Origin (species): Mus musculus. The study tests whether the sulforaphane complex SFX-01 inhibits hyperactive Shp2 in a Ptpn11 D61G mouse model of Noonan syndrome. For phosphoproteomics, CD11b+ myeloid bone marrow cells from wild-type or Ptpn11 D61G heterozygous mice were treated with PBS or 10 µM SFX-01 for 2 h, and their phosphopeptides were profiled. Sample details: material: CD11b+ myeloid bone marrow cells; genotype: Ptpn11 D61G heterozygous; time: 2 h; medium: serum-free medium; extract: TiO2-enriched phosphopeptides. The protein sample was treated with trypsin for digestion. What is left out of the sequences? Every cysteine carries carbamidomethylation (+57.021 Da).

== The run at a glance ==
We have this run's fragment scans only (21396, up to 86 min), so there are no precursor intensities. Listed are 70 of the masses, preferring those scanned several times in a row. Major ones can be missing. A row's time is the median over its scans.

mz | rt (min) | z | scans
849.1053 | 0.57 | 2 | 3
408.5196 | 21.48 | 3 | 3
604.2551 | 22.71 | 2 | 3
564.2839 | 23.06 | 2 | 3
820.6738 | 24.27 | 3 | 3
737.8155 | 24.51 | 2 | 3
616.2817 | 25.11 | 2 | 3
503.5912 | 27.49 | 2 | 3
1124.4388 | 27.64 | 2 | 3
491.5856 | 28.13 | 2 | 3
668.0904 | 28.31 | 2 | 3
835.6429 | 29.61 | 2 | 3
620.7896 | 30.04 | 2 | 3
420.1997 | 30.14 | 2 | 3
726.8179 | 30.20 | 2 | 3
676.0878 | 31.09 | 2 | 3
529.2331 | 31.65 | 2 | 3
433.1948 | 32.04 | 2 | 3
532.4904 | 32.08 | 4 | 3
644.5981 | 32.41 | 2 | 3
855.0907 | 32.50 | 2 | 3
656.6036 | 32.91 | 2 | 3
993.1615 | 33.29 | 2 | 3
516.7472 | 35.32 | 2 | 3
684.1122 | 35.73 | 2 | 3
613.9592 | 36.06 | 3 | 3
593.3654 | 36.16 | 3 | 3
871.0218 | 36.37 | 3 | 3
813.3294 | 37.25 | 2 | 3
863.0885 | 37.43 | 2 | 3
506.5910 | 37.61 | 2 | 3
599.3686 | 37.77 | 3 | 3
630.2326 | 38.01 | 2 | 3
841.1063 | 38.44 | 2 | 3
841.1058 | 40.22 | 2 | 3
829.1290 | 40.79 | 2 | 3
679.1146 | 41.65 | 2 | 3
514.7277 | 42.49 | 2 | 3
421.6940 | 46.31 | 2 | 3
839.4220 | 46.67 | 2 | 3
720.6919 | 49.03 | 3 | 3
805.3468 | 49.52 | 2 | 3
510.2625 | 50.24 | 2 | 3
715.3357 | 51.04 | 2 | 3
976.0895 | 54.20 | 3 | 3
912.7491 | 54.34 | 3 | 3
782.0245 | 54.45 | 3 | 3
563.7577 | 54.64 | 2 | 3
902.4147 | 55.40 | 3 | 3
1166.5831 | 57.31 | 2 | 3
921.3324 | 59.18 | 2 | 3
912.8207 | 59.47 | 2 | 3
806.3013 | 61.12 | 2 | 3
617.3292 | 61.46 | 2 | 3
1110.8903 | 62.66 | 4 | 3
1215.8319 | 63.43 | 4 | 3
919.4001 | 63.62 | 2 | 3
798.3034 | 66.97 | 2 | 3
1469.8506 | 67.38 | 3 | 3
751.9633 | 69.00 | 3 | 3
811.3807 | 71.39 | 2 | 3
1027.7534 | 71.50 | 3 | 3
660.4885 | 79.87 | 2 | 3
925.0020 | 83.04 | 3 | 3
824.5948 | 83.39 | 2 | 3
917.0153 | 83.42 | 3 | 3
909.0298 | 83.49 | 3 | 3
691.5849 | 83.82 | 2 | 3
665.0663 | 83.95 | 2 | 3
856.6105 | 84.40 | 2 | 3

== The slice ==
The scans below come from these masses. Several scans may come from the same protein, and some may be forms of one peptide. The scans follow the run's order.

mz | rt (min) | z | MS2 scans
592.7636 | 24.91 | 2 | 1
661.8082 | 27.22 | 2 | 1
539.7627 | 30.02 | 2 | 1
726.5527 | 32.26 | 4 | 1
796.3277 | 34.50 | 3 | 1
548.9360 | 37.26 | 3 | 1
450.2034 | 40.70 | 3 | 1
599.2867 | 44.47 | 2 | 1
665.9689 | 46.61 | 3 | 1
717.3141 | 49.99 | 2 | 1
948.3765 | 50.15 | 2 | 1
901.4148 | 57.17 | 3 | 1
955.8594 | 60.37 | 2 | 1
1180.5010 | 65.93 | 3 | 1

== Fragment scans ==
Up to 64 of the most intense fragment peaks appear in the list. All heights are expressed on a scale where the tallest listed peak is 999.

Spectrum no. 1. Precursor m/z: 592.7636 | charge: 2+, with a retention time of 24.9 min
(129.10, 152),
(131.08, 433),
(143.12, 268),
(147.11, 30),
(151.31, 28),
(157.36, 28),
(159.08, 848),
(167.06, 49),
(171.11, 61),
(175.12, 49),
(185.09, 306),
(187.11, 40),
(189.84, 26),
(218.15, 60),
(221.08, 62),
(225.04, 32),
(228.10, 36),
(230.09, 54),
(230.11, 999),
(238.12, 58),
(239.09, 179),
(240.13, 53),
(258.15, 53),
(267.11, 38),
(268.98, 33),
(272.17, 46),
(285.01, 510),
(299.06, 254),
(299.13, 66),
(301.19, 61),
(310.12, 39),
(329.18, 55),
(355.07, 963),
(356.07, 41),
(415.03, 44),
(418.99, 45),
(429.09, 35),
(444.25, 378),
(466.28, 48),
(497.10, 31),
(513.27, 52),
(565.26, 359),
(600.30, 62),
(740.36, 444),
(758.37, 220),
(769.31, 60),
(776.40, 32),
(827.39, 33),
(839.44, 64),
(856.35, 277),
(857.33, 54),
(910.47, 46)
Putative peptide: SAAVSASS[+79.9663]PEAK, probability 85% / SAAVSAS[+79.9663]SPEAK, probability 10%
These differ only in where the modification sits.
From: DNA mismatch repair protein Msh6 (Msh6, P54276)
Assigned peaks (best match):
y1-H2O 129.10
a2 131.08
AV-CO internal 143.12
y1 147.11
b2 159.08
AV internal 171.11
VS internal 187.11
y2 218.15
b3 230.11
AVS-H2O internal 240.13
AVS internal 258.15
a4 301.19
b4 329.18
y4 444.25
y5-H3PO4 513.27
y6-H3PO4 600.30
b9-H3PO4 740.36
y8-H3PO4 758.37
y7 769.31
y8 856.35

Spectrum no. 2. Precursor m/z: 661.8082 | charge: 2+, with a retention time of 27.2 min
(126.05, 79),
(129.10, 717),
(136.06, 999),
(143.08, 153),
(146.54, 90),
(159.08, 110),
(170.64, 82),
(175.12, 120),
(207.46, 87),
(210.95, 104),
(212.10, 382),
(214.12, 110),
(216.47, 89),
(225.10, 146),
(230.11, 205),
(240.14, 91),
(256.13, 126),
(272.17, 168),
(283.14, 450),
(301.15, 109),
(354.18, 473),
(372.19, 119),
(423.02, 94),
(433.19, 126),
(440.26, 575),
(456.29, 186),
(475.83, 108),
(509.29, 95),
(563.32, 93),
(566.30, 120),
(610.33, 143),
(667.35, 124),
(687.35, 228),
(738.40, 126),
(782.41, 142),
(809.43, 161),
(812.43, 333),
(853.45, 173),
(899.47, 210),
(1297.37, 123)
Putative peptide: AASAAAATTS[+79.9663]PAPR, probability 95%
From: Zinc finger protein 652 (Znf652, Q5DU09)
Assigned peaks:
b2 143.08
AS internal 159.08
y1 175.12
b3-H2O 212.10
AAA internal 214.12
b3 230.11
y2 272.17
b4-H2O 283.14
b4 301.15
b5-H2O 354.18
b5 372.19
y4 440.26
y5-H3PO4 509.29
y6-H3PO4 610.33
y9-H3PO4 853.45

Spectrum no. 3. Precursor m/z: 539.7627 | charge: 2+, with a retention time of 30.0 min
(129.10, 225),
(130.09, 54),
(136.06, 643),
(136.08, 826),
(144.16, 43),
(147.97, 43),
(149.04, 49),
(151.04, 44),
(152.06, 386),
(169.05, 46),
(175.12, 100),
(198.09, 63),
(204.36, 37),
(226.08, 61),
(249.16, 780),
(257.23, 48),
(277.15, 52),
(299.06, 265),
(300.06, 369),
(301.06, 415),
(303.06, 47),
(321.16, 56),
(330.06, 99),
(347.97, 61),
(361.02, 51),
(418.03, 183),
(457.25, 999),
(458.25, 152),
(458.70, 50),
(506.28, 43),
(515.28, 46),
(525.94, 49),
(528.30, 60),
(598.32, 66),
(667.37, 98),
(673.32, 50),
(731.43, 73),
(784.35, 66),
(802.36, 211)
Putative peptide: YIETDPANR, probability 55% / anything else, probability 45%
From: Gelsolin (Gsn, P13020), if the peptide is right
Assigned peaks:
immonium Y 136.08
y1 175.12
a2 249.16
b2 277.15
y4 457.25
y6 673.32
y7-H2O 784.35
y7 802.36

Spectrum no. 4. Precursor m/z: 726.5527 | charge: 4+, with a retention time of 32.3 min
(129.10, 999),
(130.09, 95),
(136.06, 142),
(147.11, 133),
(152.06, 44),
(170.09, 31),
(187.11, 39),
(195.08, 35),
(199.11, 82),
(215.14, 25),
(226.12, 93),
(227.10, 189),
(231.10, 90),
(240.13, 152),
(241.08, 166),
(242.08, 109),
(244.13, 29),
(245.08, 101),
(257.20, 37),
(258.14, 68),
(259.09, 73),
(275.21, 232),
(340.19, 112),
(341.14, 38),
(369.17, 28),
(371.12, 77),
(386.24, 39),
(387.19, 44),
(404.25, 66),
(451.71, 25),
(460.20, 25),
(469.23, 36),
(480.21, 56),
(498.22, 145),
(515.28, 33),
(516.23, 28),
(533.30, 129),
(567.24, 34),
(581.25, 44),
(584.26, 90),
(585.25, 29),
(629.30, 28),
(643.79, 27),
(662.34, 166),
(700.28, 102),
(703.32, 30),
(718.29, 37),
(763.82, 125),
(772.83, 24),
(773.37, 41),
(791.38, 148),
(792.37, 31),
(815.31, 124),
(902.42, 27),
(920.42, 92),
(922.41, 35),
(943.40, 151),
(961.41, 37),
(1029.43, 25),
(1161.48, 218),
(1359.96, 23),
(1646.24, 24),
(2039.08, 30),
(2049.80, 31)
Putative peptide: EEKESDDKPEIEDVGS[+79.9663]DEEEEEKK picked at isotope +1, probability 99%
From: Heat shock protein HSP 90-alpha (Hsp90aa1, P07901)
Assigned peaks:
y1-H2O 129.10
y1-NH3 130.09
y1 147.11
PE-CO internal 199.11
PE internal 227.10
a2 231.10
b2-H2O 241.08
DK internal 244.13
ED internal 245.08
y2-H2O 257.20
y4-H2O(2+) 258.14
b2 259.09
y2 275.21
PEI internal 340.19
b3-H2O 369.17
y3-H2O 386.24
b3 387.19
y3 404.25
y7-H2O(2+) 451.71
KESD internal 460.20
b4-H2O 498.22
y4-H2O 515.28
b4 516.23
y4 533.30
y10-H3PO4(2+) 581.25
PEIED internal 584.26
b5-H2O 585.25
y5 662.34
b6-H2O 700.28
b6 718.29
b13-H2O(2+) 763.82
b13(2+) 772.83
y6-H2O 773.37
y6 791.38
b7-H2O 815.31
y7-H2O 902.42
y7 920.42
y16-H3PO4(2+) 922.41
b8-H2O 943.40
b8 961.41
y10-H3PO4 1161.48

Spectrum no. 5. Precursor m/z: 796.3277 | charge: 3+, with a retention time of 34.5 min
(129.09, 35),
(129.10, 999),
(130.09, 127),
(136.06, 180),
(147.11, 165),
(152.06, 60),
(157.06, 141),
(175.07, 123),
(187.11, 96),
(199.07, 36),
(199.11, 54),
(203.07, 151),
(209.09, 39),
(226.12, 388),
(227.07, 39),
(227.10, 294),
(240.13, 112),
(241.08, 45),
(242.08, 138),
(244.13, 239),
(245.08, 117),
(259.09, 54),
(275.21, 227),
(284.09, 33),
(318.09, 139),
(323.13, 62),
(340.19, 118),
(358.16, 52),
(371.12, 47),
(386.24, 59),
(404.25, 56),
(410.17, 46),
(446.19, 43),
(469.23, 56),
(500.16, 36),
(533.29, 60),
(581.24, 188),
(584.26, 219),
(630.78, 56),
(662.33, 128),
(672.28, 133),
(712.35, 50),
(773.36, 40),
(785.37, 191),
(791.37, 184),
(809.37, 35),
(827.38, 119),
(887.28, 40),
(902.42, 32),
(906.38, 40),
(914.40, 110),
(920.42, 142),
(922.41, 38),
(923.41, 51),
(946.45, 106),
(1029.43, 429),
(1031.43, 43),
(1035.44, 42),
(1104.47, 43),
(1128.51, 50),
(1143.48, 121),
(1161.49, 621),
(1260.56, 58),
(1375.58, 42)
Putative peptide: SDDKPEIEDVGS[+79.9663]DEEEEEKK, probability 99%
From: Heat shock protein HSP 90-alpha (Hsp90aa1, P07901)
Assigned peaks:
y1-H2O 129.10
y1-NH3 130.09
y1 147.11
a2 175.07
PE-CO internal 199.11
b2 203.07
PE-H2O internal 209.09
ED-H2O internal 227.07
PE internal 227.10
EE-H2O internal 241.08
DK internal 244.13
ED internal 245.08
EE internal 259.09
y2 275.21
b3 318.09
PEI internal 340.19
IED internal 358.16
y3-H2O 386.24
y3 404.25
b4 446.19
PEIE internal 469.23
y4 533.29
y10-H3PO4(2+) 581.24
b11-H2O(2+) 584.26
y11-H3PO4(2+) 630.78
y5 662.33
b6 672.28
y6-H2O 773.36
b7 785.37
y6 791.37
y14-H3PO4(2+) 809.37
y7-H2O 902.42
b8 914.40
y7 920.42
y16-H3PO4(2+) 922.41
b9 1029.43
y8 1035.44
y9-H3PO4 1104.47
b10 1128.51
y10-H3PO4 1161.49
y11-H3PO4 1260.56
y12-H3PO4 1375.58

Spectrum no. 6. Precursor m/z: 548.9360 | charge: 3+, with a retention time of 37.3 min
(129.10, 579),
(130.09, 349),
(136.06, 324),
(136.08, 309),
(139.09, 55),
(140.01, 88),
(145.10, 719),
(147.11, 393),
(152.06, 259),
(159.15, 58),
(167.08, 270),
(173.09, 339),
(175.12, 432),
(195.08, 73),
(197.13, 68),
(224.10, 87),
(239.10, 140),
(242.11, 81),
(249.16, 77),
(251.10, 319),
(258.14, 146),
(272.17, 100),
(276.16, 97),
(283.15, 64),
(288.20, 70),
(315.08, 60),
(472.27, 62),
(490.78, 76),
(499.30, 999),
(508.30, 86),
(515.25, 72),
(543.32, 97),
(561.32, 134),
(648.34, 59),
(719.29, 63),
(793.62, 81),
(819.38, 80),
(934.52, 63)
Putative peptide: unassigned

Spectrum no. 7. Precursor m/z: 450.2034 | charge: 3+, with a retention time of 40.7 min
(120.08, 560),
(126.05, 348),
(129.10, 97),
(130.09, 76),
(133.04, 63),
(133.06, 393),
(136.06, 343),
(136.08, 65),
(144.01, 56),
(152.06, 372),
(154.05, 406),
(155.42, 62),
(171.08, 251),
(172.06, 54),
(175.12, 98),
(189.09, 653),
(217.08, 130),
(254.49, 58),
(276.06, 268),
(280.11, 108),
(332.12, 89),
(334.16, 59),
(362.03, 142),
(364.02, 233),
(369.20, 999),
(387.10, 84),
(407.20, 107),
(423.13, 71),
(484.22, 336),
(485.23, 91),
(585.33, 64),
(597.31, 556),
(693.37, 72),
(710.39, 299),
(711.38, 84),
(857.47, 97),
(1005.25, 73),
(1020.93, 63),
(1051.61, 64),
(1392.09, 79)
Putative peptide: SEDCFILDHGR, probability 99%
From: Gelsolin (Gsn, P13020)
Assigned peaks:
immonium F 120.08
immonium C(cam) 133.04
y1 175.12
a2 189.09
b2 217.08
DC internal 276.06
y3 369.20
DCF internal 423.13
y4 484.22
y5 597.31
y6-NH3 693.37
y6 710.39
y7 857.47

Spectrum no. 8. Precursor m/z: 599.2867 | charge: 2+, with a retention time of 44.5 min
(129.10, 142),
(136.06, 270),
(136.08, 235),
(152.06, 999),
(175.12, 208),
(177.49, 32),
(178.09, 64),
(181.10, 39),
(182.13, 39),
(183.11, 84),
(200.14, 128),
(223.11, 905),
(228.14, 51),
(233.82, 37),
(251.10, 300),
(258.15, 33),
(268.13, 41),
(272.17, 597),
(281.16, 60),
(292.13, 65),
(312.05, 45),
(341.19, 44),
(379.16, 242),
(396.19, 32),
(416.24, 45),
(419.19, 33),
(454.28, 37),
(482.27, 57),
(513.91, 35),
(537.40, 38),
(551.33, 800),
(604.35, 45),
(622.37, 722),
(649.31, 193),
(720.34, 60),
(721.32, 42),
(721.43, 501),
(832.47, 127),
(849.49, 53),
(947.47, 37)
Putative peptide: SYQVAPLS[+79.9663]PR, probability 99%
From: Disks large-associated protein 5 (Dlgap5, Q8K4R9)
Assigned peaks:
immonium Y 136.08
y1 175.12
QV-CO internal 200.14
a2 223.11
QV internal 228.14
b2 251.10
y2 272.17
YQ internal 292.13
y3-H3PO4 341.19
b3 379.16
y4-H3PO4 454.28
y5-H3PO4 551.33
y6-H3PO4 622.37
y5 649.31
y6 720.34
y7-H3PO4 721.43
y8-H3PO4 849.49
y8 947.47

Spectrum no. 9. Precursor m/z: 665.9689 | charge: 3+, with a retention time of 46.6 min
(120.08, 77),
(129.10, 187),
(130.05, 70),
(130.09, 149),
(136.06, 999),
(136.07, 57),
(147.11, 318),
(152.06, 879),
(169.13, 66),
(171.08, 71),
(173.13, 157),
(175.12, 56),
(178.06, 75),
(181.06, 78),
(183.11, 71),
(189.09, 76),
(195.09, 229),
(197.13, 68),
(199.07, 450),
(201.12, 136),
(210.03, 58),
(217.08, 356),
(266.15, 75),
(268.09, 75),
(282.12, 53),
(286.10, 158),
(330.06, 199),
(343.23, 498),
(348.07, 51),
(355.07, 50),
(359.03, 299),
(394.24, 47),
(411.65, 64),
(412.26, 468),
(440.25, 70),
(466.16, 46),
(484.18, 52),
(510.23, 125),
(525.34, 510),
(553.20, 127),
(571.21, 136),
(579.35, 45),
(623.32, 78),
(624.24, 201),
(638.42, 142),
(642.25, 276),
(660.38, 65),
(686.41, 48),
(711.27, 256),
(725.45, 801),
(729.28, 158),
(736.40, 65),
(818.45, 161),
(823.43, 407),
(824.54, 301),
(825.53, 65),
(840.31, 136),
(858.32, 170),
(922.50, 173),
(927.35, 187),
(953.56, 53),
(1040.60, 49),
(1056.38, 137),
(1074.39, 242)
Putative peptide: GHSDSSASESEVSLLS[+79.9663]PVK, probability 99%
From: Serine/threonine-protein phosphatase 4 regulatory subunit 2 (Ppp4r2, Q0VGB7)
Assigned peaks:
y1-H2O 129.10
y1-NH3 130.09
y1 147.11
PV-CO internal 169.13
SL-CO internal 173.13
SL-H2O internal 183.11
SE-CO internal 189.09
b2 195.09
PV internal 197.13
SE-H2O internal 199.07
SL internal 201.12
SE internal 217.08
b3 282.12
b6(2+) 286.10
y3 343.23
y4-H3PO4 412.26
b5-H2O 466.16
b5 484.18
y4 510.23
y5-H3PO4 525.34
b6-H2O 553.20
b6 571.21
y5 623.32
b7-H2O 624.24
y6-H3PO4 638.42
b7 642.25
b8-H2O 711.27
y7-H3PO4 725.45
b8 729.28
y6 736.40
y7 823.43
b9-H2O 840.31
b9 858.32
y8 922.50
b10-H2O 927.35
y9-H3PO4 953.56
y10-H3PO4 1040.60
b11-H2O 1056.38
b11 1074.39

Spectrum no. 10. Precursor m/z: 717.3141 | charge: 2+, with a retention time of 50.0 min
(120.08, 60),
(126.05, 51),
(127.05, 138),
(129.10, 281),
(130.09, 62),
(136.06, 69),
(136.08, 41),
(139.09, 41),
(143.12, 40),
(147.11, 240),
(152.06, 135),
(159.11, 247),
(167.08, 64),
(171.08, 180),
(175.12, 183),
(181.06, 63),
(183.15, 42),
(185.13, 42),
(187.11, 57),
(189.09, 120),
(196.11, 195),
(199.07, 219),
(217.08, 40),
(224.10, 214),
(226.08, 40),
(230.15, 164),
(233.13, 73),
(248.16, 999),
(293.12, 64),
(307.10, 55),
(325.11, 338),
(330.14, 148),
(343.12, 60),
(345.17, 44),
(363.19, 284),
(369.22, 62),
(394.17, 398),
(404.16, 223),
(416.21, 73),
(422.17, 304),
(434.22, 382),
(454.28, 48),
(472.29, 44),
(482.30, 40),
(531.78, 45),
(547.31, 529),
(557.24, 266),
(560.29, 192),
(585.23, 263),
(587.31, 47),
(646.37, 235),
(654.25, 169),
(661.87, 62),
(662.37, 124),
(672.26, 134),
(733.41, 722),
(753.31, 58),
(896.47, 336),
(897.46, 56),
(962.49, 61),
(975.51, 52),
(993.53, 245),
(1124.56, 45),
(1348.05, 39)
Putative peptide: ESGS[+79.9663]PYSVLADTK, probability 99%
From: Zinc finger protein 652 (Znf652, Q5DU09)
Assigned peaks:
y1-H2O 129.10
y1-NH3 130.09
immonium Y 136.08
y1 147.11
SV-CO internal 159.11
LA internal 185.13
SV internal 187.11
a2 189.09
b2-H2O 199.07
b2 217.08
y2-H2O 230.15
y2 248.16
b4-H3PO4 343.12
y3-H2O 345.17
y3 363.19
y4-H2O 416.21
y4 434.22
y10-H3PO4(2+) 531.78
y5 547.31
y11-H3PO4(2+) 560.29
y6 646.37
y7 733.41
y8 896.47
y9-H2O 975.51
y9 993.53

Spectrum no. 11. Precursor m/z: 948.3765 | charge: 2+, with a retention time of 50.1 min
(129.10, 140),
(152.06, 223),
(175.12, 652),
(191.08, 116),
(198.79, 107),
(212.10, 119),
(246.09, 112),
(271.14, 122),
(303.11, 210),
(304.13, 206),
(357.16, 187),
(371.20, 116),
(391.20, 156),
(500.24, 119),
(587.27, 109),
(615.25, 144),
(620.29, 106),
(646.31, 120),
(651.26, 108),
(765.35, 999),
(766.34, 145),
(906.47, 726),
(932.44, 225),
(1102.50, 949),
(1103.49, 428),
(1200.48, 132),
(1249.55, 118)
Putative peptide: MNGVM[+15.9949]FPGNS[+79.9663]PNYTDR, probability 90%
From: Serine/threonine-protein phosphatase 4 regulatory subunit 2 (Ppp4r2, Q0VGB7)
Assigned peaks:
y1 175.12
PN internal 212.10
b2 246.09
NGV internal 271.14
b3 303.11
GVM[+15.9949] internal 304.13
y3 391.20
y6 765.35
y10-H3PO4 1102.50
y10 1200.48
y11-H3PO4 1249.55

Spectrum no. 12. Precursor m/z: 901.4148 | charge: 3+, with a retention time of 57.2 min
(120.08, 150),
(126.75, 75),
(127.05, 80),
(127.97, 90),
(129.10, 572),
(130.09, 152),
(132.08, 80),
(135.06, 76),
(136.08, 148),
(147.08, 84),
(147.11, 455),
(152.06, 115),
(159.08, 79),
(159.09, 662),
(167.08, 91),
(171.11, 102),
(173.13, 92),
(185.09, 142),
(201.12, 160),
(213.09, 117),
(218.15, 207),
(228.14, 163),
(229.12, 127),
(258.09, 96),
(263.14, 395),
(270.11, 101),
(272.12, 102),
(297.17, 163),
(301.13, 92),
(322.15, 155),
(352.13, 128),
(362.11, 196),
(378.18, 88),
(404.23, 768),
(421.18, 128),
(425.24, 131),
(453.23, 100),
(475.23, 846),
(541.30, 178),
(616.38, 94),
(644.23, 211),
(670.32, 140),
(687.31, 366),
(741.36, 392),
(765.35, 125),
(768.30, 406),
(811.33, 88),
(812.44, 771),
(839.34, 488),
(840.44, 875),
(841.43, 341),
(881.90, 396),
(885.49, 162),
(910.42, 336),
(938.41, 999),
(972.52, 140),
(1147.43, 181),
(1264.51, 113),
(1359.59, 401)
Putative peptide: RAS[+79.9663]SSAQAVPPSSCDFSPGDLVWAK picked at isotope +2, probability 45% / RASSS[+79.9663]AQAVPPSSCDFSPGDLVWAK picked at isotope +2, probability 25% / RASS[+79.9663]SAQAVPPSSCDFSPGDLVWAK picked at isotope +2, probability 20%
These differ only in where the modification sits.
From: DNA mismatch repair protein Msh6 (Msh6, P54276)
Assigned peaks (best match):
immonium F 120.08
y1-H2O 129.10
y1-NH3 130.09
y1 147.11
SA internal 159.08
immonium W 159.09
PS-H2O internal 167.08
AV internal 171.11
PS internal 185.09
y2-NH3 201.12
y2 218.15
b2 228.14
DL internal 229.12
PGD internal 270.11
PSS internal 272.12
b3-H3PO4 297.17
y3 404.23
y5 616.38
PPSSCD internal 644.23
b7-H3PO4 670.32
b8-H3PO4 741.36
b7 768.30
b8 839.34
b9-H3PO4 840.44
y16(2+) 881.90
y8 885.49
b9 938.41
y9 972.52

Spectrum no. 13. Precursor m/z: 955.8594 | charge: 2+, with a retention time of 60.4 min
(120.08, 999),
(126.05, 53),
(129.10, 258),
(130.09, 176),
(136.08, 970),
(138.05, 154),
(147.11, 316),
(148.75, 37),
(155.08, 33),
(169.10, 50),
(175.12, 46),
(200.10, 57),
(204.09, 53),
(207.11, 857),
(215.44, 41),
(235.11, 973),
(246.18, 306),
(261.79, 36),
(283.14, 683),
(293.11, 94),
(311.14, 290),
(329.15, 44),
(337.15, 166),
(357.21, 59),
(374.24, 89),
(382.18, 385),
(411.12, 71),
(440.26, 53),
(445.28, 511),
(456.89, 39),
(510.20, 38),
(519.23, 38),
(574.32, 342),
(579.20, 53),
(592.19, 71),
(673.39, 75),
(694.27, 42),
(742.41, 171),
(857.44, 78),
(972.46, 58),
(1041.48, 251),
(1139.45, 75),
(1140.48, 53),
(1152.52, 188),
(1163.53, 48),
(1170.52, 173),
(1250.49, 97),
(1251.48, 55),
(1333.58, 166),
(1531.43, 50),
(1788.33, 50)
Putative peptide: AYFYES[+79.9663]DDS[+79.9663]VEAQVK, probability 95%
From: DENN domain-containing protein 1B (Dennd1b, Q3U1T9)
Assigned peaks:
immonium F 120.08
y1-H2O 129.10
y1-NH3 130.09
immonium Y 136.08
y1 147.11
AQ internal 200.10
a2 207.11
b2 235.11
y2 246.18
YF-CO internal 283.14
YE internal 293.11
YF internal 311.14
EAQ internal 329.15
y3-NH3 357.21
y3 374.24
b3 382.18
y4 445.28
y5 574.32
y6 673.39
y7-H3PO4 742.41
y8-H3PO4 857.44
y9-H3PO4 972.46
y10-H3PO4 1139.45

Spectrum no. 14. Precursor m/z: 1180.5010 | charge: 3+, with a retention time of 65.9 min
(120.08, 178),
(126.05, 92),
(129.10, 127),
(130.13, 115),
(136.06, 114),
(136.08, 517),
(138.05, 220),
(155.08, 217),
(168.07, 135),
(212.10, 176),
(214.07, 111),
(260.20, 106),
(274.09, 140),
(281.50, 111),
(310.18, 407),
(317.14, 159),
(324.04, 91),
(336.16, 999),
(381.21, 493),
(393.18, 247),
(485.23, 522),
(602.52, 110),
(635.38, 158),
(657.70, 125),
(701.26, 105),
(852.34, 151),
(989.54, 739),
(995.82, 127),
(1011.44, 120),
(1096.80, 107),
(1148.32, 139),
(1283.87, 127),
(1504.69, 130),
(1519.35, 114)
Putative peptide: no confident match

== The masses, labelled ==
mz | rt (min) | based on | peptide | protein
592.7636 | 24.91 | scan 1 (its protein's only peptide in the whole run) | SAAVSASS[+79.9663]PEAK (site uncertain) | Msh6 (rests on one peptide)
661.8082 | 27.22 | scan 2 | AASAAAATTS[+79.9663]PAPR | Znf652
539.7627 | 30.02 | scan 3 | YIETDPANR (uncertain) | Gsn, if the peptide is right
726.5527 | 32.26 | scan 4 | EEKESDDKPEIEDVGS[+79.9663]DEEEEEKK picked at isotope +1 | Hsp90aa1
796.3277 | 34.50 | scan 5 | SDDKPEIEDVGS[+79.9663]DEEEEEKK | Hsp90aa1
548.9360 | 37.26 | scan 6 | unlabelled | -
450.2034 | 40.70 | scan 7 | SEDCFILDHGR | Gsn
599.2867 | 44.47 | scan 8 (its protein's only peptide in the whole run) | SYQVAPLS[+79.9663]PR | Dlgap5 (rests on one peptide)
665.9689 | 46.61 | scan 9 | GHSDSSASESEVSLLS[+79.9663]PVK | Ppp4r2
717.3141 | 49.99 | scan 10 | ESGS[+79.9663]PYSVLADTK | Znf652
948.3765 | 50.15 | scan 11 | MNGVM[+15.9949]FPGNS[+79.9663]PNYTDR | Ppp4r2
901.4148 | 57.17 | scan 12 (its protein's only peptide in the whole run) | RAS[+79.9663]SSAQAVPPSSCDFSPGDLVWAK picked at isotope +2 (site uncertain) | Msh6 (rests on one peptide)
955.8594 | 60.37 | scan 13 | AYFYES[+79.9663]DDS[+79.9663]VEAQVK | Dennd1b
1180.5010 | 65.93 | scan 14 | unlabelled | -

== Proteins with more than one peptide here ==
- Scans 1 and 12: 2 peptides of DNA mismatch repair protein Msh6 (Msh6, P54276). These scans cover residues 56-67 and 75-99 of its 1358 residues.
- Scans 2 and 10: 2 peptides of Zinc finger protein 652 (Znf652, Q5DU09). These scans cover residues 54-66 and 194-207 of its 608 residues.
- Scans 4 and 5: 2 peptides of Heat shock protein HSP 90-alpha (Hsp90aa1, P07901). These scans cover residues 248-271 of its 733 residues.
- Scans 9 and 11: 2 peptides of Serine/threonine-protein phosphatase 4 regulatory subunit 2 (Ppp4r2, Q0VGB7). These scans cover residues 150-165 and 211-229 of its 417 residues.